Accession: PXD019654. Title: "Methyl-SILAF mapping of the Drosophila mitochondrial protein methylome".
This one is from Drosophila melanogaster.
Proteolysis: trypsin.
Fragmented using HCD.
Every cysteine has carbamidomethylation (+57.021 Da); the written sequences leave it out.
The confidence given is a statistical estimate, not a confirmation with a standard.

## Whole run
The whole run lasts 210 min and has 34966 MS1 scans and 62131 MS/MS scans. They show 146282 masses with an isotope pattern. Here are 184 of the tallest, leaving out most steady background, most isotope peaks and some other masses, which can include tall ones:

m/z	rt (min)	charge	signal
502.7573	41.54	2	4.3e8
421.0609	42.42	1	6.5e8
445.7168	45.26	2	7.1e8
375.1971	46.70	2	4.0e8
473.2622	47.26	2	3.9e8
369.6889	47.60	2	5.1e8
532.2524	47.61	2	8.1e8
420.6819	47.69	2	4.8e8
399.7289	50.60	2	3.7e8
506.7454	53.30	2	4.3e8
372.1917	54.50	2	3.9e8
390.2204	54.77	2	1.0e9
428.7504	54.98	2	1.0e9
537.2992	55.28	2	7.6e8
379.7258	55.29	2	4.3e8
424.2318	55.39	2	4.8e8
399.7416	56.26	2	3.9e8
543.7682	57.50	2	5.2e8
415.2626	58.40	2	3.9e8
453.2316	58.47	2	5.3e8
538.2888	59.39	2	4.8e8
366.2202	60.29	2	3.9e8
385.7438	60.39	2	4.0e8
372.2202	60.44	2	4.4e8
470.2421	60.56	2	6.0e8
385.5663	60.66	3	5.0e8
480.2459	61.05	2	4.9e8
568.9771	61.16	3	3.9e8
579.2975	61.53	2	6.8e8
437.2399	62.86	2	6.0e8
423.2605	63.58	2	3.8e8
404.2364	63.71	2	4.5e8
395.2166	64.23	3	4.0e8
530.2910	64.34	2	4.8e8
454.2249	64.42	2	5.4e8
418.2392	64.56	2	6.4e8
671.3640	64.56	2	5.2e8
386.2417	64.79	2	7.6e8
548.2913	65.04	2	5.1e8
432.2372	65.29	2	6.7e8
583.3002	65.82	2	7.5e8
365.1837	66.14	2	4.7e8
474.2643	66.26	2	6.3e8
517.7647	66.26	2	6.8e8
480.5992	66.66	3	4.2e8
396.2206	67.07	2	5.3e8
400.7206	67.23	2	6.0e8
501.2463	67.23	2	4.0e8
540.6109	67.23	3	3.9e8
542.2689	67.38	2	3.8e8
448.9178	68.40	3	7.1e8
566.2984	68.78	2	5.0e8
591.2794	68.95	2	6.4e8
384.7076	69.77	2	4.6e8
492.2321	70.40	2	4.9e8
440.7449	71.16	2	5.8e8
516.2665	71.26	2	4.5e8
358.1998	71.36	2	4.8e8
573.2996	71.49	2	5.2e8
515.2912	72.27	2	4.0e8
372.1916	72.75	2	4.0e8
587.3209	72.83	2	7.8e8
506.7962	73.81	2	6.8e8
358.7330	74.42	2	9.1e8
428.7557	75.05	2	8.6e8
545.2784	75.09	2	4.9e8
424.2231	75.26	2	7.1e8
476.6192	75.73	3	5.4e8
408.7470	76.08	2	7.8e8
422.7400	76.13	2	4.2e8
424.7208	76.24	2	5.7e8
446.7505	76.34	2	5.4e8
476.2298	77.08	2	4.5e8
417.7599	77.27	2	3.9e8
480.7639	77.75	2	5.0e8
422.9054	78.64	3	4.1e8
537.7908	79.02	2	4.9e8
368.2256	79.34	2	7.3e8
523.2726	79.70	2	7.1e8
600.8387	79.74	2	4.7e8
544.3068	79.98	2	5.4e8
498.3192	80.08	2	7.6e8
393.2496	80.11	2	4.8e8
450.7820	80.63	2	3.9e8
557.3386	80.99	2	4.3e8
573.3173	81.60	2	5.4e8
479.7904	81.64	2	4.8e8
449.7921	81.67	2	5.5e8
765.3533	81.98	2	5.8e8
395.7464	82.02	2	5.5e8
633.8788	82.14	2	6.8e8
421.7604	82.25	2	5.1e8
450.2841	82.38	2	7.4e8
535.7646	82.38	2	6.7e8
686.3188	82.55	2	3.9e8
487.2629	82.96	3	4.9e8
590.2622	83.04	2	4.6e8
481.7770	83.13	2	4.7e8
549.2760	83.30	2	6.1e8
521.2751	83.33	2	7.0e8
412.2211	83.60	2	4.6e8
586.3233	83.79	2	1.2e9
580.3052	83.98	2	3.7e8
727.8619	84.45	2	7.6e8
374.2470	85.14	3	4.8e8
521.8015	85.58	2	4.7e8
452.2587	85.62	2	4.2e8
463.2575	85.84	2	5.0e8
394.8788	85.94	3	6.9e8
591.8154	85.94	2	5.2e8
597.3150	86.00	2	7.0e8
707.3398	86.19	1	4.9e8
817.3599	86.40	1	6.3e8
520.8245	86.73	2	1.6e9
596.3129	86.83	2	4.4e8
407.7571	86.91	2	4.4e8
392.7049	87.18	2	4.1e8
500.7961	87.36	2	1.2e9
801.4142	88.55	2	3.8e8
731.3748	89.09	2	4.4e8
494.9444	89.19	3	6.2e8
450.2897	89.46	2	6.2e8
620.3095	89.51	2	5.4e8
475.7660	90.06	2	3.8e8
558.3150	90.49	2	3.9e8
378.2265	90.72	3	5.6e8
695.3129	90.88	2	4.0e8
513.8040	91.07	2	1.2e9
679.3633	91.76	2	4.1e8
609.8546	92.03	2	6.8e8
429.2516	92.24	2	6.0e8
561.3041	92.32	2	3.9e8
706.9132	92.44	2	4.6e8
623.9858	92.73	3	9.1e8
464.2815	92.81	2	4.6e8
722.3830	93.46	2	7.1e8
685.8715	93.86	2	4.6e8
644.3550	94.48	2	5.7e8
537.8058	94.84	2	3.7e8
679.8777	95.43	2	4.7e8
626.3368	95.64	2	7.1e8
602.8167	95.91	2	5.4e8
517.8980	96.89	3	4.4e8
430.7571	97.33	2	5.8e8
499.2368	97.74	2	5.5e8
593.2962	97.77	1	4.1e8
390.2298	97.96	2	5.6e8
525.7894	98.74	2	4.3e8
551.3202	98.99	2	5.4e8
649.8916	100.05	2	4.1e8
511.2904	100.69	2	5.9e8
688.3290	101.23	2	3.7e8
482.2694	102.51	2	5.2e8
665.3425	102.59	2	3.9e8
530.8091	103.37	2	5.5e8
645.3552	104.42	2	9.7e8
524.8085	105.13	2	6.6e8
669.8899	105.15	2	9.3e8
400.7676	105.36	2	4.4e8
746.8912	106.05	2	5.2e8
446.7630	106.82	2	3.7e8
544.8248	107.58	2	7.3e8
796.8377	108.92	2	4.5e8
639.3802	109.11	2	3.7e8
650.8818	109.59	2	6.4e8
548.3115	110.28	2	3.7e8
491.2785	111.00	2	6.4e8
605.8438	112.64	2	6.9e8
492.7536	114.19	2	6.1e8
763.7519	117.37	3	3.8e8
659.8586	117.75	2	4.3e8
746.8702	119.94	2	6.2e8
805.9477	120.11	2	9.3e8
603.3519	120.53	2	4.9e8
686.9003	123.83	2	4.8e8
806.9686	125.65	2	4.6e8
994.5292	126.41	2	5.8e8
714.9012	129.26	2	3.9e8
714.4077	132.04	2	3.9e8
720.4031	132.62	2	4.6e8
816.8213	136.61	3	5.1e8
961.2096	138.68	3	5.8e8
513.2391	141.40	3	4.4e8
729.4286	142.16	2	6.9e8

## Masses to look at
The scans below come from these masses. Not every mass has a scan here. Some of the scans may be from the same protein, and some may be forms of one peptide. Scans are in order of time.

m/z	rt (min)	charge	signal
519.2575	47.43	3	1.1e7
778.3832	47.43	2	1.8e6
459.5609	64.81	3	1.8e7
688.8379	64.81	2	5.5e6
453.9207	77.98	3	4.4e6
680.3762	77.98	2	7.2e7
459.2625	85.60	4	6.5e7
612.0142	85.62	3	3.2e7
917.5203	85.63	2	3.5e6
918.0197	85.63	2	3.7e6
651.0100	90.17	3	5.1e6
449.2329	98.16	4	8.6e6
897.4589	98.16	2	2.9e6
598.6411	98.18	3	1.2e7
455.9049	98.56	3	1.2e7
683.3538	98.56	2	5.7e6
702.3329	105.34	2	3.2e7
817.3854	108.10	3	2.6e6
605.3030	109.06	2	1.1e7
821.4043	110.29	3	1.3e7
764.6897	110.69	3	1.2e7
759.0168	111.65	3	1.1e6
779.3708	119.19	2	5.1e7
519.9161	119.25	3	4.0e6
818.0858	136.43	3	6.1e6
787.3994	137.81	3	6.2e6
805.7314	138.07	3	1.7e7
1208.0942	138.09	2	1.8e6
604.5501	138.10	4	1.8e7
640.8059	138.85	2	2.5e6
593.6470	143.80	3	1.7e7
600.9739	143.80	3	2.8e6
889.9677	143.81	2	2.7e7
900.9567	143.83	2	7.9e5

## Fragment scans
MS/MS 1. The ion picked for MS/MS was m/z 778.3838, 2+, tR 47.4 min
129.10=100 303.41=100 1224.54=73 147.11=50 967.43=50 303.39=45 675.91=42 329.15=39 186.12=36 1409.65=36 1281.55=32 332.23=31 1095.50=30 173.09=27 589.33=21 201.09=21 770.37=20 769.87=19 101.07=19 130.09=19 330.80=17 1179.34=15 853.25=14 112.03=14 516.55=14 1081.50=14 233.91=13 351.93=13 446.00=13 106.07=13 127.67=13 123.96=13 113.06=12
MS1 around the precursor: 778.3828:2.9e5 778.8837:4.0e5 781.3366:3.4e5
Top candidate: AEQFYRGDQEGKK (confidence 0.99)
Source protein: 2-oxoglutarate dehydrogenase, mitochondrial (Ogdh1, A8JNU6)
Matched peaks: 147.11 (y1 +K); 332.23 (y3 +GK); 589.33 (y5 +QE); 201.09 (b2 +AE); 329.15 (b3 +Q); 967.43 (b8); 1095.50 (b9 +Q); 1224.54 (b10 +E); 1281.55 (b11 +G); 1409.65 (b12 +K); 129.10 (y1-H2O); 130.09 (y1-NH3); 173.09 (a2); 769.87 (p-NH3++); 186.12 (internal GK); 101.07 (immonium Q)

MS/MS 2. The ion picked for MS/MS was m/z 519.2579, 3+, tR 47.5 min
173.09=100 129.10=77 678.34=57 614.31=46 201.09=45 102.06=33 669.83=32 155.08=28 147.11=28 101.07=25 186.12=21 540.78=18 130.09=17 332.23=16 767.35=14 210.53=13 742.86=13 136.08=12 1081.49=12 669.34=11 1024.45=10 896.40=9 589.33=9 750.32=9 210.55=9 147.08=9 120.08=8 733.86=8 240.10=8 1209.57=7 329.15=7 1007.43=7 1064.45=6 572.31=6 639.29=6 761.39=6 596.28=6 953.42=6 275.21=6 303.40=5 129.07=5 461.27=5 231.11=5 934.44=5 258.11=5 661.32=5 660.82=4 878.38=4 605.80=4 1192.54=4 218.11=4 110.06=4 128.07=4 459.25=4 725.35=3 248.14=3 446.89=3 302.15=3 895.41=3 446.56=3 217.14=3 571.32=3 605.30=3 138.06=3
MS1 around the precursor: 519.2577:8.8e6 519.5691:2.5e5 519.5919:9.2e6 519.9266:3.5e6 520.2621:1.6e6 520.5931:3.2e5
The same neutral mass as scan 1, in a different charge state and at about the same time. The peaks in common include scan 1's b2, b3, y1, y3 and y5.
Top candidate: AEQFYRGDQEGKK (confidence 0.99)
Source protein: 2-oxoglutarate dehydrogenase, mitochondrial (Ogdh1, A8JNU6)
Matched peaks: 147.11 (y1 +K); 275.21 (y2 +K); 332.23 (y3 +G); 461.27 (y4 +E); 589.33 (y5 +Q); 761.39 (y7 +GD); 459.25 (y8++ +R); 540.78 (y9++ +Y); 614.31 (y10++ +F); 678.34 (y11++ +Q); 742.86 (y12++ +E); 201.09 (b2 +AE); 329.15 (b3 +Q); 129.10 (y1-H2O); 130.09 (y1-NH3); 571.32 (y5-H2O); 572.31 (y5-NH3); 605.30 (y10-H2O++); 605.80 (y10-NH3++); 669.34 (y11-H2O++); 669.83 (y11-NH3++); 733.86 (y12-H2O++); 173.09 (a2); 186.12 (internal GK); 240.10 (internal EQ-H2O); 258.11 (internal EQ); 101.07 (immonium Q); 102.06 (immonium E); 120.08 (immonium F); 136.08 (immonium Y)

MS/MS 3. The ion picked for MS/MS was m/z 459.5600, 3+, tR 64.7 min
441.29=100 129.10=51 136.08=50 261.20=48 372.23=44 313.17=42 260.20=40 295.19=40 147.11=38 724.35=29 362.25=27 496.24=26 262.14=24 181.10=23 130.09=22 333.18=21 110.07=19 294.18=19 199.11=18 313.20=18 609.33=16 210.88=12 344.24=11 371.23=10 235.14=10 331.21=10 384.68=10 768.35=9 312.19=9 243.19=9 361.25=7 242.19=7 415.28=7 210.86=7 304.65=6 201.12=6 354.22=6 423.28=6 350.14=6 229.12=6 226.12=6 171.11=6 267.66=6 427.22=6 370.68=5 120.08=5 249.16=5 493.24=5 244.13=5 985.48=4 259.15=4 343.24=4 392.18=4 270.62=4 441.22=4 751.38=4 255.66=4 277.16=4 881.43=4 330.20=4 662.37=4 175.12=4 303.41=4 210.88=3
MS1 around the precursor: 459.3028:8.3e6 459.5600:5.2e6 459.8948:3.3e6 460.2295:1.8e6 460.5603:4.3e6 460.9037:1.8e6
Top candidate: HKNCLDLYADK (confidence 0.99)
Source protein: 2-oxoglutarate dehydrogenase, mitochondrial (Ogdh1, A8JNU6)
Matched peaks: 147.11 (y1 +K); 262.14 (y2 +D); 333.18 (y3 +A); 496.24 (y4 +Y); 609.33 (y5 +L); 724.35 (y6 +D); 270.62 (b4++); 768.35 (b6 +LD); 384.68 (b6++); 881.43 (b7 +L); 441.22 (b7++); 129.10 (y1-H2O); 130.09 (y1-NH3); 244.13 (y2-H2O); 350.14 (internal YAD); 392.18 (internal DLY); 110.07 (immonium H); 136.08 (immonium Y)

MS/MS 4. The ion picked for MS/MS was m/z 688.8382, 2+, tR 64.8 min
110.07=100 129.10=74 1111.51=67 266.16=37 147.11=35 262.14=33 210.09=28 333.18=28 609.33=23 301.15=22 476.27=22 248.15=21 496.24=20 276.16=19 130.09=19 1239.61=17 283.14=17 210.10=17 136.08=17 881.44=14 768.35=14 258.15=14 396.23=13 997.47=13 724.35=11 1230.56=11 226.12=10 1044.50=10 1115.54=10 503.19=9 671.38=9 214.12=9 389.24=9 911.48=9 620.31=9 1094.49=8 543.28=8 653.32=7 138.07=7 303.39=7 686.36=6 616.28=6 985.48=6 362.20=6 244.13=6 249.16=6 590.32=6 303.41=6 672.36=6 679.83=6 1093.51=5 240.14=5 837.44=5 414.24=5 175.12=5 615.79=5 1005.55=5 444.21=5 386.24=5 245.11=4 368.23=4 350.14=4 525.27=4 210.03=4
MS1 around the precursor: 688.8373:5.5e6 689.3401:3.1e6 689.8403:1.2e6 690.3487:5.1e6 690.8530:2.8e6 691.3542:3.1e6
The same neutral mass as scan 3, in a different charge state and at about the same time. The peaks in common include that scan's b6, b7, y1, y2, y3, y4, y5 and y6.
Top candidate: HKNCLDLYADK (confidence 0.99)
Source protein: 2-oxoglutarate dehydrogenase, mitochondrial (Ogdh1, A8JNU6)
Matched peaks: 147.11 (y1 +K); 262.14 (y2 +D); 333.18 (y3 +A); 496.24 (y4 +Y); 609.33 (y5 +L); 724.35 (y6 +D); 837.44 (y7 +L); 997.47 (y8 +C); 1111.51 (y9 +N); 1239.61 (y10 +K); 620.31 (y10++); 266.16 (b2 +HK); 653.32 (b5 +NCL); 768.35 (b6 +D); 881.44 (b7 +L); 1044.50 (b8 +Y); 1115.54 (b9 +A); 1230.56 (b10 +D); 615.79 (b10++); 129.10 (y1-H2O); 130.09 (y1-NH3); 244.13 (y2-H2O); 245.11 (y2-NH3); 1093.51 (y9-H2O); 1094.49 (y9-NH3); 248.15 (b2-H2O); 362.20 (b3-H2O); 679.83 (p-H2O++); 350.14 (internal YAD); 503.19 (internal NCLD); 110.07 (immonium H); 136.08 (immonium Y)

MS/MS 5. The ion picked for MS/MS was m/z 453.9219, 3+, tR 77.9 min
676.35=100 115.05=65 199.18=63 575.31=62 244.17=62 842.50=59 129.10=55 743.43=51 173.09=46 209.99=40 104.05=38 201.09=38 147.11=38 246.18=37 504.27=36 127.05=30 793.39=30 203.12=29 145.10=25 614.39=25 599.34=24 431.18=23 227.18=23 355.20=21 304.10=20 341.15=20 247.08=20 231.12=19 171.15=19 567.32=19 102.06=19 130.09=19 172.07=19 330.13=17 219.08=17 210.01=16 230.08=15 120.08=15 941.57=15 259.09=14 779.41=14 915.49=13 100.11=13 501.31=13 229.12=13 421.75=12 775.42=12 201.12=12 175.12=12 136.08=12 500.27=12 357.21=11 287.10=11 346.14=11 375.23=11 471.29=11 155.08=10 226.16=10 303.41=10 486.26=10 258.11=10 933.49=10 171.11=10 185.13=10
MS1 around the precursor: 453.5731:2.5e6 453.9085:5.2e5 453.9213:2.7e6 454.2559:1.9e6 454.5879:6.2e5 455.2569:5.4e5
Top candidate: LIAEGTVTAEEVK (confidence 0.90)
Source protein: 2-oxoglutarate dehydrogenase, mitochondrial (Ogdh1, A8JNU6)
Matched peaks: 147.11 (y1 +K); 246.18 (y2 +V); 375.23 (y3 +E); 504.27 (y4 +E); 575.31 (y5 +A); 676.35 (y6 +T); 775.42 (y7 +V); 933.49 (y9 +GT); 227.18 (b2 +LI); 129.10 (y1-H2O); 130.09 (y1-NH3); 357.21 (y3-H2O); 486.26 (y4-H2O); 915.49 (y9-H2O); 567.32 (b6-H2O); 199.18 (a2); 258.11 (internal AEG); 330.13 (internal AEE); 431.18 (internal TAEE); 102.06 (immonium E)

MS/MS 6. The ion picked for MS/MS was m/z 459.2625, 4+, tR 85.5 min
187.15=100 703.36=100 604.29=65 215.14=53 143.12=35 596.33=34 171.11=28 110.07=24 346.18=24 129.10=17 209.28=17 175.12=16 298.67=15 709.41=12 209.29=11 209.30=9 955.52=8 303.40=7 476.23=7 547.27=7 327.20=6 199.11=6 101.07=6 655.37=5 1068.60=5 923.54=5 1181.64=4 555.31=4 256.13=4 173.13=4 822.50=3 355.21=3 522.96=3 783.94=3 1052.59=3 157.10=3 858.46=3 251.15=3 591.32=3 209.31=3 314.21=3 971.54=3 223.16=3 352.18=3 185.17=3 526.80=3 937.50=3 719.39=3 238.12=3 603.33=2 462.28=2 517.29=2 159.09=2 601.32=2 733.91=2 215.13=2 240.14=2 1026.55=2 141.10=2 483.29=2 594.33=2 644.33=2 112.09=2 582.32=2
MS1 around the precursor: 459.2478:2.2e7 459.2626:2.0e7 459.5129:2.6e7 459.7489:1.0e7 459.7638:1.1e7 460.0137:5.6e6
Top candidate: VAPTGVKEETLIHIGNR (confidence 0.99)
Source protein: 2-oxoglutarate dehydrogenase, mitochondrial (Ogdh1, A8JNU6)
Matched peaks: 175.12 (y1 +R); 346.18 (y3 +GN); 596.33 (y5 +HI); 298.67 (y5++); 709.41 (y6 +I); 355.21 (y6++); 822.50 (y7 +L); 923.54 (y8 +T); 462.28 (y8++); 1052.59 (y9 +E); 526.80 (y9++); 1181.64 (y10 +E); 591.32 (y10++); 655.37 (y11++ +K); 783.94 (y14++ +TGV); 522.96 (y14+++); 555.31 (y15+++ +P); 171.11 (b2 +VA); 327.20 (b7++); 582.32 (y10-H2O++); 143.12 (a2); 238.12 (internal PTG-H2O); 256.13 (internal PTG); 483.29 (internal PTGVK); 110.07 (immonium H); 112.09 (immonium R-NH3)

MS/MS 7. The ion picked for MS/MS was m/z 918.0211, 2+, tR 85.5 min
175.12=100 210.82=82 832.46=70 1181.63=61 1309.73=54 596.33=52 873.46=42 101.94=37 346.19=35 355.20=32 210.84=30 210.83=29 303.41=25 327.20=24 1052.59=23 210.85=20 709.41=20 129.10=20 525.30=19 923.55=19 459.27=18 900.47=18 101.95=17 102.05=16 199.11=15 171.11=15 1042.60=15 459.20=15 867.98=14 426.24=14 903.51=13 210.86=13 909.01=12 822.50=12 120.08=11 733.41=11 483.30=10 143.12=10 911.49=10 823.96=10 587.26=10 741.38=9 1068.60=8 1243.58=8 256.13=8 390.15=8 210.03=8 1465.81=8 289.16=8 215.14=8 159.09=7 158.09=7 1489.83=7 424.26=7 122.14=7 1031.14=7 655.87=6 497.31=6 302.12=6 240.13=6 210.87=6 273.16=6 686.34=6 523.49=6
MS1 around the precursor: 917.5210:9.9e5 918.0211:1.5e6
Top candidate: VAPTGVKEETLIHIGNR picked at isotope +1 (confidence 0.99)
Source protein: 2-oxoglutarate dehydrogenase, mitochondrial (Ogdh1, A8JNU6)
Matched peaks: 175.12 (y1 +R); 289.16 (y2 +N); 346.19 (y3 +G); 459.27 (y4 +I); 596.33 (y5 +H); 709.41 (y6 +I); 822.50 (y7 +L); 923.55 (y8 +T); 1052.59 (y9 +E); 1181.63 (y10 +E); 1309.73 (y11 +K); 1465.81 (y13 +GV); 733.41 (y13++); 832.46 (y15++ +PT); 867.98 (y16++ +A); 171.11 (b2 +VA); 426.24 (b5 +PTG); 525.30 (b6 +V); 911.49 (b9 +KEE); 158.09 (y1-NH3); 823.96 (y15-NH3++); 143.12 (a2); 497.31 (a6); 909.01 (p-NH3++); 199.11 (internal PT); 215.14 (internal TL); 256.13 (internal PTG); 355.20 (internal PTGV); 483.30 (internal PTGVK)

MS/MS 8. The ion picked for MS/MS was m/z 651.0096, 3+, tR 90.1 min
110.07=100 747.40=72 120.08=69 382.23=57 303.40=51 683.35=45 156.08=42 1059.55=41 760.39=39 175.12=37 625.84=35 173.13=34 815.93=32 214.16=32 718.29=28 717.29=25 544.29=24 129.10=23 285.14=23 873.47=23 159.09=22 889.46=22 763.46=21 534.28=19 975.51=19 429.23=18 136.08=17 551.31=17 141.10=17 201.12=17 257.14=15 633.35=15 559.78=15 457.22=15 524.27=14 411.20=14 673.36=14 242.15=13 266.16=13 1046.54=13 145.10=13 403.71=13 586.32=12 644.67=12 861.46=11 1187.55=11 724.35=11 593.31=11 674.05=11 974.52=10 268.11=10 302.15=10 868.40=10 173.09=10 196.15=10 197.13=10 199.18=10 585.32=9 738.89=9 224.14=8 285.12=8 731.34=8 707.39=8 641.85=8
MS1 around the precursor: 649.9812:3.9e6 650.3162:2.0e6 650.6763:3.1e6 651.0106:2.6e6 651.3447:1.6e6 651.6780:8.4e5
Top candidate: ATFHKDCVIDLVGYRR picked at isotope +1 (confidence 0.99)
Source protein: 2-oxoglutarate dehydrogenase, mitochondrial (Ogdh1, A8JNU6)
Matched peaks: 175.12 (y1 +R); 551.31 (y4 +GYR); 763.46 (y6 +LV); 382.23 (y6++); 625.84 (y10++); 683.35 (y11++ +D); 747.40 (y12++ +K); 815.93 (y13++ +H); 544.29 (y13+++); 889.46 (y14++ +F); 593.31 (y14+++); 173.09 (b2 +AT); 457.22 (b4 +FH); 585.32 (b5 +K); 1187.55 (b10); 534.28 (y4-NH3); 633.35 (y5-NH3); 861.46 (y7-NH3); 738.89 (y12-NH3++); 302.15 (b3-H2O); 145.10 (a2); 429.23 (a4); 644.67 (p-H2O+++); 975.51 (p++); 257.14 (internal FH-CO); 266.16 (internal HK); 285.14 (internal FH); 110.07 (immonium H); 120.08 (immonium F); 136.08 (immonium Y); 586.32 (b5 isotope)

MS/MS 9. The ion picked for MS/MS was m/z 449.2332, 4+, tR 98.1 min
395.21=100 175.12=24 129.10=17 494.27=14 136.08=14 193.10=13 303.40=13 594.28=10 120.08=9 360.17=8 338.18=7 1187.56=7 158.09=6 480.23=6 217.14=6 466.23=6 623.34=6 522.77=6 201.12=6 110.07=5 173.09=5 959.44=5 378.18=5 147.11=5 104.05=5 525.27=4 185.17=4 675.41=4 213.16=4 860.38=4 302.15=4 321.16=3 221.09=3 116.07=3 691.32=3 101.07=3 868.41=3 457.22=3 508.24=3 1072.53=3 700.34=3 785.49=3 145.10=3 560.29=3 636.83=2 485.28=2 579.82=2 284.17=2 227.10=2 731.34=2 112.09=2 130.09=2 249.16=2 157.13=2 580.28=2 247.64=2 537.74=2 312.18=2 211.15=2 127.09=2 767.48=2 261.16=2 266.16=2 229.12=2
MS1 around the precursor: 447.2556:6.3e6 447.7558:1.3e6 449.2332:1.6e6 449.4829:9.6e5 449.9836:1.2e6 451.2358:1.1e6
Top candidate: ATFHKDCVIDLVGYR (confidence 0.99)
Source protein: 2-oxoglutarate dehydrogenase, mitochondrial (Ogdh1, A8JNU6)
Matched peaks: 175.12 (y1 +R); 338.18 (y2 +Y); 395.21 (y3 +G); 494.27 (y4 +V); 247.64 (y4++); 173.09 (b2 +AT); 457.22 (b4 +FH); 700.34 (b6 +KD); 860.38 (b7 +C); 959.44 (b8 +V); 480.23 (b8++); 1072.53 (b9 +I); 1187.56 (b10 +D); 594.28 (b10++); 158.09 (y1-NH3); 321.16 (y2-NH3); 378.18 (y3-NH3); 302.15 (b3-H2O); 145.10 (a2); 185.17 (internal VI-CO); 193.10 (internal GY-CO); 201.12 (internal ID-CO); 213.16 (internal VI); 221.09 (internal GY); 229.12 (internal ID); 266.16 (internal HK); 110.07 (immonium H); 112.09 (immonium R-NH3); 120.08 (immonium F); 136.08 (immonium Y)

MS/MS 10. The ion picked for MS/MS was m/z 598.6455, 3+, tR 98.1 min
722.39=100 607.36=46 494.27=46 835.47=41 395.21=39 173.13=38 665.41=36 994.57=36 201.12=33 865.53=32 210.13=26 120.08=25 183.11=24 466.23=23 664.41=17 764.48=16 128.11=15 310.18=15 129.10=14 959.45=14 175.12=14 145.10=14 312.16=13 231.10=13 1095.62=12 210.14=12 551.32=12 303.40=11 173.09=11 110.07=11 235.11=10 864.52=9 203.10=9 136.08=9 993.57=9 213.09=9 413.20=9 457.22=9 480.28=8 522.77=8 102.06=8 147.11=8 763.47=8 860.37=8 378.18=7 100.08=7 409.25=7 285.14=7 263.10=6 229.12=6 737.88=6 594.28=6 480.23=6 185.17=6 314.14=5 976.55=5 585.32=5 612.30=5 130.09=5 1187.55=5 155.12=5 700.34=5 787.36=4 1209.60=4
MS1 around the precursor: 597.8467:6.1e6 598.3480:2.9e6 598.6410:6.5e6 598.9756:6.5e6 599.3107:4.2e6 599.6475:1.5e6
The same neutral mass as scan 9, in a different charge state and at about the same time. Recurring here: scan 9's b7, b8, b8++, b10, b10++, y1, y3 and y4.
Top candidate: ATFHKDCVIDLVGYR (confidence 0.90)
Source protein: 2-oxoglutarate dehydrogenase, mitochondrial (Ogdh1, A8JNU6)
Matched peaks: 175.12 (y1 +R); 395.21 (y3 +GY); 494.27 (y4 +V); 607.36 (y5 +L); 722.39 (y6 +D); 835.47 (y7 +I); 1209.60 (y10 +DCV); 737.88 (y12++ +HK); 173.09 (b2 +AT); 457.22 (b4 +FH); 585.32 (b5 +K); 700.34 (b6 +D); 860.37 (b7 +C); 959.45 (b8 +V); 480.23 (b8++); 1187.55 (b10 +ID); 594.28 (b10++); 378.18 (y3-NH3); 145.10 (a2); 229.12 (internal ID); 285.14 (internal FH); 110.07 (immonium H); 120.08 (immonium F); 136.08 (immonium Y)
Likely interfering peptide: VTETVLAAVYK, charge 2, m/z 597.34; its peaks: 147.11 (y1); 201.12 (b2); 310.18 (y2); 409.25 (y3); 480.28 (y4); 551.32 (y5); 664.41 (y6); 763.47 (y7); 864.52 (y8); 993.57 (y9)

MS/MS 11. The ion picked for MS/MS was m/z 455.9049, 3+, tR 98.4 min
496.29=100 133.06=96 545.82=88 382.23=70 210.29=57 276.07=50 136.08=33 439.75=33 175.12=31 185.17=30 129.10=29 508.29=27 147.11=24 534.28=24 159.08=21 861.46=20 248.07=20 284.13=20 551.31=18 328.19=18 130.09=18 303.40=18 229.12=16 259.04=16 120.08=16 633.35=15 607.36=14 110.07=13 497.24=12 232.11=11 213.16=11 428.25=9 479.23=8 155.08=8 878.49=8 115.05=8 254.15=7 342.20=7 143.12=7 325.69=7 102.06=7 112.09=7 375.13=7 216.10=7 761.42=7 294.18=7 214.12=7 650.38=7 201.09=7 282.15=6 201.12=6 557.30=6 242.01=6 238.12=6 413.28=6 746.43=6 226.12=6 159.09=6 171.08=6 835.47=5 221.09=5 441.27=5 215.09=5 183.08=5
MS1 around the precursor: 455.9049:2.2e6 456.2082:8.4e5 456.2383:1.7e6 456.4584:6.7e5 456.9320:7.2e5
Top candidate: DCVIDLVGYRR (confidence 0.99)
Source protein: 2-oxoglutarate dehydrogenase, mitochondrial (Ogdh1, A8JNU6)
Matched peaks: 175.12 (y1 +R); 551.31 (y4 +GYR); 650.38 (y5 +V); 325.69 (y5++); 382.23 (y6++ +L); 878.49 (y7 +D); 439.75 (y7++); 496.29 (y8++ +I); 545.82 (y9++ +V); 276.07 (b2 +DC); 375.13 (b3 +V); 534.28 (y4-NH3); 633.35 (y5-NH3); 746.43 (y6-NH3); 861.46 (y7-NH3); 248.07 (a2); 185.17 (internal VI-CO); 201.12 (internal ID-CO); 213.16 (internal VI); 221.09 (internal GY); 229.12 (internal ID); 328.19 (internal VID); 342.20 (internal IDL); 441.27 (internal VIDL); 112.09 (immonium R-NH3); 136.08 (immonium Y)

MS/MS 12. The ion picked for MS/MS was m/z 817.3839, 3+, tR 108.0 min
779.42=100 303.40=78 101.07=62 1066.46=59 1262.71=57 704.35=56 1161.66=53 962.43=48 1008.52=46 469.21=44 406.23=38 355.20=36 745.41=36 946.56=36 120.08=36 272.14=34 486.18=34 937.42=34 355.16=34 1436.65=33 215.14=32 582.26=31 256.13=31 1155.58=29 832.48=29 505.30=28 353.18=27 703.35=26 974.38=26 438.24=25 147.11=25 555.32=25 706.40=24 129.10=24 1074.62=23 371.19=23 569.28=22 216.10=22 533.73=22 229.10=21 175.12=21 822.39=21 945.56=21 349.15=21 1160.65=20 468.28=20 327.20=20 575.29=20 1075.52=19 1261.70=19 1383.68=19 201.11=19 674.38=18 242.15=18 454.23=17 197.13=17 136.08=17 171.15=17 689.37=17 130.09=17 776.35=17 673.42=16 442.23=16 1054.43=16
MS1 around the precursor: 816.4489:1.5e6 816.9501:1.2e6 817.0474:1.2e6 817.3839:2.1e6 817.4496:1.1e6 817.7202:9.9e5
Top candidate: RN[Deamidated]GHNEIDEPMFTQPLMYQK picked at isotope +1 (confidence 0.75)
Source protein: 2-oxoglutarate dehydrogenase, mitochondrial (Ogdh1, A8JNU6), if the peptide is right
Matched peaks: 147.11 (y1 +K); 438.24 (y3 +YQ); 569.28 (y4 +M); 779.42 (y6 +PL); 1008.52 (y8 +TQ); 1155.58 (y9 +F); 1383.68 (y11 +PM); 272.14 (b2 +RN[Deamidated]); 355.16 (b6++); 822.39 (b7 +I); 937.42 (b8 +D); 469.21 (b8++); 1066.46 (b9 +E); 533.73 (b9++); 582.26 (b10++ +P); 129.10 (y1-H2O); 130.09 (y1-NH3); 101.07 (immonium Q); 120.08 (immonium F); 136.08 (immonium Y)

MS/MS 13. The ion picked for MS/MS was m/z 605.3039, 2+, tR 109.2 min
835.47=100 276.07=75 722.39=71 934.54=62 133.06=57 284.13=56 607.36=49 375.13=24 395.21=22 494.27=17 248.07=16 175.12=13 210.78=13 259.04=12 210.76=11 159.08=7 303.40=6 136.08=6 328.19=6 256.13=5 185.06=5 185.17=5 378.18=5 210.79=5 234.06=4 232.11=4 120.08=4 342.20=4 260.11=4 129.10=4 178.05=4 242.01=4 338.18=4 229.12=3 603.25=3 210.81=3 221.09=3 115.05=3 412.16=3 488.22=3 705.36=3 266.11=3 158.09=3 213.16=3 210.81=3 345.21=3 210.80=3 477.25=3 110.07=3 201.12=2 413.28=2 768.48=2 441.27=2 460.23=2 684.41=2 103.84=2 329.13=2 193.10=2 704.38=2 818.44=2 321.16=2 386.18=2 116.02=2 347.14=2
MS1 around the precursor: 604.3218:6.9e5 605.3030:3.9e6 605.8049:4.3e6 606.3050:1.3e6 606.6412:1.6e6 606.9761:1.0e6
Against scan 11, this peptide measures about 156.10 Da lighter. The peaks in common include scan 11's b2, b3 and y1. Moved by the same mass: that scan's y4 to 395.21 (y3 here), y5 to 494.27 (y4 here), y7 to 722.39 (y6 here).
Top candidate: DCVIDLVGYR (confidence 0.99)
Source protein: 2-oxoglutarate dehydrogenase, mitochondrial (Ogdh1, A8JNU6)
Matched peaks: 175.12 (y1 +R); 338.18 (y2 +Y); 395.21 (y3 +G); 494.27 (y4 +V); 607.36 (y5 +L); 722.39 (y6 +D); 835.47 (y7 +I); 934.54 (y8 +V); 276.07 (b2 +DC); 375.13 (b3 +V); 488.22 (b4 +I); 603.25 (b5 +D); 158.09 (y1-NH3); 321.16 (y2-NH3); 378.18 (y3-NH3); 477.25 (y4-NH3); 704.38 (y6-H2O); 705.36 (y6-NH3); 818.44 (y7-NH3); 248.07 (a2); 347.14 (a3); 460.23 (a4); 185.17 (internal VI-CO); 193.10 (internal GY-CO); 201.12 (internal ID-CO); 213.16 (internal VI); 221.09 (internal GY); 229.12 (internal ID); 232.11 (internal CV-CO); 260.11 (internal CV); 328.19 (internal VID); 342.20 (internal IDL); 441.27 (internal VIDL); 136.08 (immonium Y)

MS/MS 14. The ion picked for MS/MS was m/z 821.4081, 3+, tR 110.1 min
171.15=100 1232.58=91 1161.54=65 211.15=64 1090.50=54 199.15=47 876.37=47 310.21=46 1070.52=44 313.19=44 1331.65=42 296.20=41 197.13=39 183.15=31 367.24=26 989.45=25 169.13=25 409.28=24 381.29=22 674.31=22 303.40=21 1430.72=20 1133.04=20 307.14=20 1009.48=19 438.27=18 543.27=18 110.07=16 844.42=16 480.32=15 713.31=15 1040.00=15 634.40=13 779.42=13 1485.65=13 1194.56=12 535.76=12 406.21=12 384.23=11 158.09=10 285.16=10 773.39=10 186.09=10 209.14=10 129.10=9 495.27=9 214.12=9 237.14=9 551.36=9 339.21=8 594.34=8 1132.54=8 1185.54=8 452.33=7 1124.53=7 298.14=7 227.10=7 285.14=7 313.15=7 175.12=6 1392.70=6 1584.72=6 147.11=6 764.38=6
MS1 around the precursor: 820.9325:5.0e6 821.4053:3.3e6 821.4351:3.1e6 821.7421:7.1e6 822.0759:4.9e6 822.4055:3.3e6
Top candidate: VVNAPIFHVNADDPEAVMHVCK (confidence 0.99)
Source protein: 2-oxoglutarate dehydrogenase, mitochondrial (Ogdh1, A8JNU6)
Matched peaks: 147.11 (y1 +K); 307.14 (y2 +C); 406.21 (y3 +V); 543.27 (y4 +H); 674.31 (y5 +M); 773.39 (y6 +V); 844.42 (y7 +A); 1070.52 (y9 +PE); 535.76 (y9++); 1185.54 (y10 +D); 1485.65 (y13 +NAD); 1584.72 (y14 +V); 1040.00 (y18++); 1132.54 (y20++ +NA); 199.15 (b2 +VV); 313.19 (b3 +N); 384.23 (b4 +A); 1392.70 (b13); 129.10 (y1-H2O); 171.15 (a2); 285.16 (internal VNA); 298.14 (internal PEA); 495.27 (internal PIFH); 594.34 (internal PIFHV); 110.07 (immonium H); 1133.04 (y20++ isotope)
Likely interfering peptide: LPVVAATIYCNTYR, charge 2, m/z 820.93; its peaks: 175.12 (y1); 211.15 (b2); 310.21 (b3); 409.28 (b4); 480.32 (b5); 551.36 (b6); 713.31 (y5); 876.37 (y6); 989.45 (y7); 1090.50 (y8); 1161.54 (y9); 1232.58 (y10); 1331.65 (y11); 1430.72 (y12)

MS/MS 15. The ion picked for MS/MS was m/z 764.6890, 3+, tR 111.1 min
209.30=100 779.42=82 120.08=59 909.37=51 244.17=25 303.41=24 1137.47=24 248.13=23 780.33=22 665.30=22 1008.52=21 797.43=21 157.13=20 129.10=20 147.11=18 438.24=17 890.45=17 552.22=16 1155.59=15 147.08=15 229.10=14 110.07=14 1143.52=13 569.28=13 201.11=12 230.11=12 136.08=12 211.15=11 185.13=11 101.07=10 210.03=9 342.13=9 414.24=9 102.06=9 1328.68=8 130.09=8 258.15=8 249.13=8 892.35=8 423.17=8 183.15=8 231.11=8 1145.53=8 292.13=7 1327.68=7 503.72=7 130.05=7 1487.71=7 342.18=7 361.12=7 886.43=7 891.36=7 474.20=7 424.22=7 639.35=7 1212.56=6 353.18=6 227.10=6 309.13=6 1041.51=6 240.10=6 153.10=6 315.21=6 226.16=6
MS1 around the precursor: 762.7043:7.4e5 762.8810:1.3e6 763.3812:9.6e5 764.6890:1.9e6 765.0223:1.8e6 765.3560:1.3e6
Top candidate: NGHNEIDEPMFTQPLMYQK (confidence 0.99)
Source protein: 2-oxoglutarate dehydrogenase, mitochondrial (Ogdh1, A8JNU6)
Matched peaks: 147.11 (y1 +K); 438.24 (y3 +YQ); 569.28 (y4 +M); 779.42 (y6 +PL); 1008.52 (y8 +TQ); 1155.59 (y9 +F); 309.13 (b3 +NGH); 423.17 (b4 +N); 552.22 (b5 +E); 665.30 (b6 +I); 780.33 (b7 +D); 909.37 (b8 +E); 503.72 (b9++ +P); 1137.47 (b10 +M); 129.10 (y1-H2O); 130.09 (y1-NH3); 258.15 (y2-NH3); 890.45 (y7-NH3); 891.36 (b8-H2O); 892.35 (b8-NH3); 183.15 (internal PL-CO); 201.11 (internal PM-CO); 211.15 (internal PL); 227.10 (internal EP); 229.10 (internal PM); 230.11 (internal TQ); 231.11 (internal FT-H2O); 249.13 (internal FT); 292.13 (internal YQ); 342.13 (internal DEP); 342.18 (internal PLM); 101.07 (immonium Q); 102.06 (immonium E); 110.07 (immonium H); 120.08 (immonium F); 136.08 (immonium Y)

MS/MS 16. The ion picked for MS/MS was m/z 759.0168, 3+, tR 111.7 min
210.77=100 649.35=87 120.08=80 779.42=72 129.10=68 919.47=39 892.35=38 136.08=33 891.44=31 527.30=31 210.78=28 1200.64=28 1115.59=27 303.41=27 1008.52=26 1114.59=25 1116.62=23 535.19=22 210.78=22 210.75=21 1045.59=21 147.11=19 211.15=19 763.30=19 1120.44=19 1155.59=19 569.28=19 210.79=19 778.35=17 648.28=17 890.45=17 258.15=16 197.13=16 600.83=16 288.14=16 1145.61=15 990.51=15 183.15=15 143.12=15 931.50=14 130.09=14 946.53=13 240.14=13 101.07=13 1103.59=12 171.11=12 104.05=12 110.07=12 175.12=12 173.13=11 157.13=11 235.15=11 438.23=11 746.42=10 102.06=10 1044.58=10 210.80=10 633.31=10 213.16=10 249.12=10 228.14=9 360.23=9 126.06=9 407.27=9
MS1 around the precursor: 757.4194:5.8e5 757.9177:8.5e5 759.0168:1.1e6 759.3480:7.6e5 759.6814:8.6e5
Top candidate: NGHN[Ammonia-loss]EIDEPMFTQPLMYQK (confidence 0.35); N[Ammonia-loss]GHNEIDEPMFTQPLMYQK (confidence 0.35)
The doubt is over which residue is modified.
Source protein: 2-oxoglutarate dehydrogenase, mitochondrial (Ogdh1, A8JNU6), if the peptide is right
Matched peaks, assuming the first: 147.11 (y1 +K); 438.23 (y3 +YQ); 569.28 (y4 +M); 779.42 (y6 +PL); 1008.52 (y8 +TQ); 1155.59 (y9 +F); 535.19 (b5); 648.28 (b6 +I); 763.30 (b7 +D); 892.35 (b8 +E); 1120.44 (b10 +PM); 129.10 (y1-H2O); 130.09 (y1-NH3); 258.15 (y2-NH3); 890.45 (y7-NH3); 990.51 (y8-H2O); 633.31 (internal PLMYQ); 101.07 (immonium Q); 102.06 (immonium E); 104.05 (immonium M); 110.07 (immonium H); 120.08 (immonium F); 136.08 (immonium Y)

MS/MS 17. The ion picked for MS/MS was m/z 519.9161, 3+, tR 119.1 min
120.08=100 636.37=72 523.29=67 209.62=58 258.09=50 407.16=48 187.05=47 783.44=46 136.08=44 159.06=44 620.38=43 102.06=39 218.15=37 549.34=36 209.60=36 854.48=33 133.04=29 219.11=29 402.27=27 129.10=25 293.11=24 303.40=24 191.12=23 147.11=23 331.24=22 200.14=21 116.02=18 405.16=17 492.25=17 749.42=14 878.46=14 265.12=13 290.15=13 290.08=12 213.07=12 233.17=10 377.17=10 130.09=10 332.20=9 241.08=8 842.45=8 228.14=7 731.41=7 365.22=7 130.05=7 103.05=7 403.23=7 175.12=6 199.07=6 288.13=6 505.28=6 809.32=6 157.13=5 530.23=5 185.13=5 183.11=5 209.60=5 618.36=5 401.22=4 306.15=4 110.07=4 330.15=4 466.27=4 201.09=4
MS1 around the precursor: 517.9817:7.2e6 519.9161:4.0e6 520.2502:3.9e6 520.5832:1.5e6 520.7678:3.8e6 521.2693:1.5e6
Top candidate: YENICEEAFALAK (confidence 0.99)
Source protein: 2-oxoglutarate dehydrogenase, mitochondrial (Ogdh1, A8JNU6)
Matched peaks: 147.11 (y1 +K); 218.15 (y2 +A); 331.24 (y3 +L); 402.27 (y4 +A); 549.34 (y5 +F); 620.38 (y6 +A); 749.42 (y7 +E); 878.46 (y8 +E); 293.11 (b2 +YE); 407.16 (b3 +N); 809.32 (b6 +ICE); 129.10 (y1-H2O); 130.09 (y1-NH3); 200.14 (y2-H2O); 731.41 (y7-H2O); 265.12 (a2); 290.15 (internal AFA); 332.20 (internal FAL); 403.23 (internal AFAL); 102.06 (immonium E); 120.08 (immonium F); 133.04 (immonium C(cam)); 136.08 (immonium Y)

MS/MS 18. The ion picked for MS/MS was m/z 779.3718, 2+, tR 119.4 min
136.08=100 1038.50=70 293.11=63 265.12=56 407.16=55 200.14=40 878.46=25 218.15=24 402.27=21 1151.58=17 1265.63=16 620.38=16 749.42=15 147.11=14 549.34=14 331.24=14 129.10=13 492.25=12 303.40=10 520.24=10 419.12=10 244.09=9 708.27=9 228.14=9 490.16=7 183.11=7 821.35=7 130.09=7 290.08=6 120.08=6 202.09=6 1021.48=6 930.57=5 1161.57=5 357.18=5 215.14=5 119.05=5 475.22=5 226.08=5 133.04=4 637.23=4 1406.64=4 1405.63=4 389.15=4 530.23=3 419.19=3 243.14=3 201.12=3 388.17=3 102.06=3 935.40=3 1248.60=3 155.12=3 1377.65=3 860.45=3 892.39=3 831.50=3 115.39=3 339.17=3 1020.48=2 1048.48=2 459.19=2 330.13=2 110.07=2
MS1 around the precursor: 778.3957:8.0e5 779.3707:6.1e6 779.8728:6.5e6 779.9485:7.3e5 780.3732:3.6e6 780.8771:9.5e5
The same neutral mass as scan 17, at another charge and at about the same time. Recurring here: scan 17's y1, y2, y3, y4, y5, y6, y7 and y8.
Top candidate: YENICEEAFALAK (confidence 0.99)
Source protein: 2-oxoglutarate dehydrogenase, mitochondrial (Ogdh1, A8JNU6)
Matched peaks: 147.11 (y1 +K); 218.15 (y2 +A); 331.24 (y3 +L); 402.27 (y4 +A); 549.34 (y5 +F); 620.38 (y6 +A); 749.42 (y7 +E); 878.46 (y8 +E); 1038.50 (y9 +C); 1151.58 (y10 +I); 1265.63 (y11 +N); 293.11 (b2 +YE); 407.16 (b3 +N); 520.24 (b4 +I); 129.10 (y1-H2O); 130.09 (y1-NH3); 200.14 (y2-H2O); 201.12 (y2-NH3); 860.45 (y8-H2O); 1020.48 (y9-H2O); 1021.48 (y9-NH3); 1248.60 (y11-NH3); 1377.65 (y12-NH3); 389.15 (b3-H2O); 265.12 (a2); 492.25 (a4); 226.08 (internal EN-H2O); 228.14 (internal NI); 244.09 (internal EN); 290.08 (internal CE); 330.13 (internal EEA); 339.17 (internal ENI-H2O); 357.18 (internal ENI); 388.17 (internal NIC); 419.12 (internal CEE); 419.19 (internal EAFA); 490.16 (internal CEEA); 102.06 (immonium E); 120.08 (immonium F); 133.04 (immonium C(cam)); 136.08 (immonium Y)

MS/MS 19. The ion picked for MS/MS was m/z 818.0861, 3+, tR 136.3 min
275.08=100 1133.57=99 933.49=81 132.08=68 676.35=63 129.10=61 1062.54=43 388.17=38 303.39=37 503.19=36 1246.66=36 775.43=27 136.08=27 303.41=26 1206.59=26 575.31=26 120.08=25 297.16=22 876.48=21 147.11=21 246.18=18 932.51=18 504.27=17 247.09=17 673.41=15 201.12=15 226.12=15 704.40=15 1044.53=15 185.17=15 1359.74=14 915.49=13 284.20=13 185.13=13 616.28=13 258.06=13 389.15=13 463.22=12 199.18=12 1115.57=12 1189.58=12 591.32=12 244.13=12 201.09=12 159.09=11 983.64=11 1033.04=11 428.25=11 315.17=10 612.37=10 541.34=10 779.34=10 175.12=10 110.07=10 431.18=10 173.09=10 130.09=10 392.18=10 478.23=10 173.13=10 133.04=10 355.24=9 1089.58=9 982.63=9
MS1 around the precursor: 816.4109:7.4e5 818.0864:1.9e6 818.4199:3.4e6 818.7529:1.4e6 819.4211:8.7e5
Compared with scan 5, this peptide measures about 1092.49 Da heavier. Recurring here: scan 5's y1, y2, y4, y5, y6, y7 and y9.
Top candidate: NCLDLYADKLIAEGTVTAEEVK (confidence 0.99)
Source protein: 2-oxoglutarate dehydrogenase, mitochondrial (Ogdh1, A8JNU6)
Matched peaks: 147.11 (y1 +K); 246.18 (y2 +V); 504.27 (y4 +EE); 575.31 (y5 +A); 676.35 (y6 +T); 775.43 (y7 +V); 876.48 (y8 +T); 933.49 (y9 +G); 1062.54 (y10 +E); 1133.57 (y11 +A); 1246.66 (y12 +I); 1359.74 (y13 +L); 1033.04 (y19++); 1089.58 (y20++ +L); 275.08 (b2 +NC); 388.17 (b3 +L); 503.19 (b4 +D); 616.28 (b5 +L); 779.34 (b6 +Y); 1206.59 (b10); 129.10 (y1-H2O); 130.09 (y1-NH3); 915.49 (y9-H2O); 1044.53 (y10-H2O); 1115.57 (y11-H2O); 258.06 (b2-NH3); 247.09 (a2); 173.09 (internal TA); 173.13 (internal TV-CO); 185.13 (internal IA); 201.09 (internal AE); 201.12 (internal TV); 244.13 (internal DK); 315.17 (internal ADK); 389.15 (internal CLD); 392.18 (internal DLY); 428.25 (internal ADKL); 431.18 (internal TAEE); 463.22 (internal DLYA); 478.23 (internal YADK); 133.04 (immonium C(cam)); 136.08 (immonium Y)

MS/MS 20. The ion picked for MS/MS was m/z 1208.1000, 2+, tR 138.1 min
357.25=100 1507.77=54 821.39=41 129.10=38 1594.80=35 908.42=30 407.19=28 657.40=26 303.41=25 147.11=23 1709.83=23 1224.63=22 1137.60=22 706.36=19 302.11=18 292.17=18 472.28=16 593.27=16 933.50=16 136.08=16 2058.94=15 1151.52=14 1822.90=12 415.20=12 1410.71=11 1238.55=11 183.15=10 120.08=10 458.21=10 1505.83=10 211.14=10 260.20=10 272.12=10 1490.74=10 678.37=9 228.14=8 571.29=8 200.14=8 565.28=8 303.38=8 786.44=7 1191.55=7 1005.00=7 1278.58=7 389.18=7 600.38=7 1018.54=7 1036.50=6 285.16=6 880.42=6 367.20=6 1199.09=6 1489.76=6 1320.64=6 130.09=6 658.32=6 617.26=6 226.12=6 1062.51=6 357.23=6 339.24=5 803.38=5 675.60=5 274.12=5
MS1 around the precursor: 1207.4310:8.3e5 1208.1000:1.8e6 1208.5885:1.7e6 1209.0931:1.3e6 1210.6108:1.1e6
Top candidate: YKDWLDSPWSGFFEGKDPLK (confidence 0.90)
Source protein: 2-oxoglutarate dehydrogenase, mitochondrial (Ogdh1, A8JNU6)
Matched peaks: 147.11 (y1 +K); 260.20 (y2 +L); 357.25 (y3 +P); 472.28 (y4 +D); 600.38 (y5 +K); 657.40 (y6 +G); 786.44 (y7 +E); 933.50 (y8 +F); 1137.60 (y10 +GF); 1224.63 (y11 +S); 1410.71 (y12 +W); 1507.77 (y13 +P); 1594.80 (y14 +S); 1709.83 (y15 +D); 1822.90 (y16 +L); 1005.00 (y17++ +W); 1062.51 (y18++ +D); 292.17 (b2 +YK); 407.19 (b3 +D); 593.27 (b4 +W); 706.36 (b5 +L); 821.39 (b6 +D); 908.42 (b7 +S); 1191.55 (b9 +PW); 1278.58 (b10 +S); 2058.94 (b17); 129.10 (y1-H2O); 130.09 (y1-NH3); 339.24 (y3-H2O); 1489.76 (y13-H2O); 1490.74 (y13-NH3); 389.18 (b3-H2O); 803.38 (b6-H2O); 565.28 (a4); 678.37 (a5); 880.42 (a7); 1199.09 (p-H2O++); 183.15 (internal PL-CO); 211.14 (internal PL); 274.12 (internal WS); 302.11 (internal DW); 415.20 (internal DWL); 458.21 (internal SPWS); 120.08 (immonium F); 136.08 (immonium Y)

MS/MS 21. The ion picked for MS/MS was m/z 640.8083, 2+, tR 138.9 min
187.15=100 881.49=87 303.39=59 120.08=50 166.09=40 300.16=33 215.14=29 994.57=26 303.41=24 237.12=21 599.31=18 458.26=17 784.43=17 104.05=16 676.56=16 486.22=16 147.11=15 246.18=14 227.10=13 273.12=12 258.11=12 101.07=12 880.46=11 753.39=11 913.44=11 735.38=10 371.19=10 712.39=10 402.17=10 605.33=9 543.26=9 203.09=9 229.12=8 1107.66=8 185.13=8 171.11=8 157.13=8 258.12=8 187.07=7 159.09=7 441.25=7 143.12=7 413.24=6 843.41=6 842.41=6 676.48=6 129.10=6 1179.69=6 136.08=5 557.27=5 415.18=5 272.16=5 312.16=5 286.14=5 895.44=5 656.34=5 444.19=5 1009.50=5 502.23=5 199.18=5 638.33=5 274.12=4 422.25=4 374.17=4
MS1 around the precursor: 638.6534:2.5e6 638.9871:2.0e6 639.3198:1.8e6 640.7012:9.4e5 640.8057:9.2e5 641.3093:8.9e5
Top candidate: VADWALGEAMAF (confidence 0.95)
Source protein: 2-oxoglutarate dehydrogenase, mitochondrial (Ogdh1, A8JNU6)
Matched peaks: 166.09 (y1 +F); 237.12 (y2 +A); 171.11 (b2 +VA); 286.14 (b3 +D); 543.26 (b5 +WA); 656.34 (b6 +L); 842.41 (b8 +GE); 913.44 (b9 +A); 638.33 (b6-H2O); 143.12 (a2); 258.11 (internal GEA); 274.12 (internal AMA); 300.16 (internal LGE); 371.19 (internal ALGE); 444.19 (internal ADWA); 104.05 (immonium M); 120.08 (immonium F); 159.09 (immonium W); 843.41 (b8 isotope)

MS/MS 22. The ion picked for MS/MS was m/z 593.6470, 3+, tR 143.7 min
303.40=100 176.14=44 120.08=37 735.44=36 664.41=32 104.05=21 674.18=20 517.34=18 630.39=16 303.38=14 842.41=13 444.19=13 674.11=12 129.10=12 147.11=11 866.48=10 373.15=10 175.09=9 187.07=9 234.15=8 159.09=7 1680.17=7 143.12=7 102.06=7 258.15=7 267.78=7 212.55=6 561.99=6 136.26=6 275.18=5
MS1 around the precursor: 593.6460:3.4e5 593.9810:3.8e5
Against scan 21, the neutral mass is about 498.32 Da heavier. Recurring here: that scan's b8. Shifted by that mass: scan 21's y1 to 664.41 (y6 here), y2 to 735.44 (y7 here).
Top candidate: VADWALGEAMAFGSLLK (confidence 0.90)
Source protein: 2-oxoglutarate dehydrogenase, mitochondrial (Ogdh1, A8JNU6)
Matched peaks: 147.11 (y1 +K); 517.34 (y5); 664.41 (y6 +F); 735.44 (y7 +A); 866.48 (y8 +M); 842.41 (b8); 129.10 (y1-H2O); 143.12 (a2); 258.15 (a3); 373.15 (internal ADW); 444.19 (internal ADWA); 102.06 (immonium E); 104.05 (immonium M); 120.08 (immonium F); 159.09 (immonium W)

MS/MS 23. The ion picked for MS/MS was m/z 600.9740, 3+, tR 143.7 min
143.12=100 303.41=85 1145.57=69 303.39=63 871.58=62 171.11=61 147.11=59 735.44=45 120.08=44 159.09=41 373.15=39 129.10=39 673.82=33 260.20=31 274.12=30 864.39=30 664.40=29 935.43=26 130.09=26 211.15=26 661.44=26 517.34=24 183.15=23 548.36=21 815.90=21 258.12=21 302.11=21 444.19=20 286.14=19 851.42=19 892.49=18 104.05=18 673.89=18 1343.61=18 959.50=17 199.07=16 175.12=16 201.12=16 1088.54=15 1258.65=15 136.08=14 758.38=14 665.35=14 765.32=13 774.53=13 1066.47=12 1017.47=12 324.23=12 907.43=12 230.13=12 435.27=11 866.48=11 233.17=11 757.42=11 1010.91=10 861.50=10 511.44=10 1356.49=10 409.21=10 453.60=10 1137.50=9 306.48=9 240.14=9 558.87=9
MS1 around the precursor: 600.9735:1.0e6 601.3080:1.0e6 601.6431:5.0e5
Compared with scan 22, this peptide measures about 21.98 Da heavier. Shared peaks include scan 22's y1, y5, y6, y7 and y8. Shifted by that mass: that scan's b8 to 864.39.
Top candidate: VADWALGEAMAFGSLLK, carrying a sodium ion in place of a proton (+21.982 Da) at an undetermined site (confidence 0.90)
Source protein: 2-oxoglutarate dehydrogenase, mitochondrial (Ogdh1, A8JNU6)
Matched peaks: 147.11 (y1 +K); 260.20 (y2 +L); 517.34 (y5 +GSL); 664.40 (y6 +F); 735.44 (y7 +A); 866.48 (y8 +M); 1088.54 (y10 +E[Cation:Na]A); 1145.57 (y11 +G); 1258.65 (y12 +L); 665.35 (y13++ +A); 758.38 (y14++ +W); 815.90 (y15++ +D); 851.42 (y16++ +A); 171.11 (b2 +VA); 286.14 (b3 +D); 864.39 (b8); 935.43 (b9 +A); 1066.47 (b10 +M); 1137.50 (b11 +A); 129.10 (y1-H2O); 130.09 (y1-NH3); 143.12 (a2); 907.43 (a9); 201.12 (internal SL); 230.13 (internal WA-CO); 258.12 (internal WA); 274.12 (internal DW-CO); 302.11 (internal DW); 373.15 (internal ADW); 444.19 (internal ADWA); 104.05 (immonium M); 120.08 (immonium F); 159.09 (immonium W)

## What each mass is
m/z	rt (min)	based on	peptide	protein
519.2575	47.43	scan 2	AEQFYRGDQEGKK	Ogdh1
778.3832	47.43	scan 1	AEQFYRGDQEGKK	Ogdh1
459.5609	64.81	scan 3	HKNCLDLYADK	Ogdh1
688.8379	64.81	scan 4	HKNCLDLYADK	Ogdh1
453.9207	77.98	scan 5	LIAEGTVTAEEVK	Ogdh1
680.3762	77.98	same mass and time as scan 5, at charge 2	LIAEGTVTAEEVK	Ogdh1
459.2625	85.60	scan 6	VAPTGVKEETLIHIGNR	Ogdh1
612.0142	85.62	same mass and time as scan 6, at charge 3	VAPTGVKEETLIHIGNR	Ogdh1
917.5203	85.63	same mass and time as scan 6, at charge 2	VAPTGVKEETLIHIGNR	Ogdh1
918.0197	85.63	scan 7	VAPTGVKEETLIHIGNR picked at isotope +1	Ogdh1
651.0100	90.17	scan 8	ATFHKDCVIDLVGYRR picked at isotope +1	Ogdh1
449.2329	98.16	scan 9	ATFHKDCVIDLVGYR	Ogdh1
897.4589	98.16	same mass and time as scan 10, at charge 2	ATFHKDCVIDLVGYR	Ogdh1
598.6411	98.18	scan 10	ATFHKDCVIDLVGYR	Ogdh1
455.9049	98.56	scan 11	DCVIDLVGYRR	Ogdh1
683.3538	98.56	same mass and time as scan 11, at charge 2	DCVIDLVGYRR	Ogdh1
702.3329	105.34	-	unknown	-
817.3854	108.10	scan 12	RN[Deamidated]GHNEIDEPMFTQPLMYQK picked at isotope +1 (uncertain)	Ogdh1, if the peptide is right
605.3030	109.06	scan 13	DCVIDLVGYR	Ogdh1
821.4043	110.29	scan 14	VVNAPIFHVNADDPEAVMHVCK	Ogdh1
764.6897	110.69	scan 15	NGHNEIDEPMFTQPLMYQK	Ogdh1
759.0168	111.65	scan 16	NGHN[Ammonia-loss]EIDEPMFTQPLMYQK (only a guess)	Ogdh1, if the peptide is right
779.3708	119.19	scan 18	YENICEEAFALAK	Ogdh1
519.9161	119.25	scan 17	YENICEEAFALAK	Ogdh1
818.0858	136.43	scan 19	NCLDLYADKLIAEGTVTAEEVK	Ogdh1
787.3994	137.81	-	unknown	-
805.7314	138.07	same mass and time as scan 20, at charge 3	YKDWLDSPWSGFFEGKDPLK	Ogdh1
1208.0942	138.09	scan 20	YKDWLDSPWSGFFEGKDPLK	Ogdh1
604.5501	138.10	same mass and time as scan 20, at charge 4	YKDWLDSPWSGFFEGKDPLK	Ogdh1
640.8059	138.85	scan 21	VADWALGEAMAF	Ogdh1
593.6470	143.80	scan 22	VADWALGEAMAFGSLLK	Ogdh1
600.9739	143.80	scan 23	VADWALGEAMAFGSLLK and a sodium ion in place of a proton (+21.982 Da), position not fixed by the fragments	Ogdh1
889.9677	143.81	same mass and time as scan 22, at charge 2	VADWALGEAMAFGSLLK	Ogdh1
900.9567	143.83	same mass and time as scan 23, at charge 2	VADWALGEAMAFGSLLK + a sodium ion in place of a proton (+21.982 Da) (site open)	Ogdh1

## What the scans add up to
- Scans 1, 2, 3, 4, 5, 6, 7, 8, 9, 10, 11, 13, 14, 15, 17, 18, 19, 20, 21, 22 and 23: 15 peptides of 2-oxoglutarate dehydrogenase, mitochondrial (Ogdh1, A8JNU6). These scans cover residues 384-396, 461-482, 489-523, 527-550, 556-568, 575-611 and 643-659 of its 1105 residues. Scans 12 and 16 may belong here too.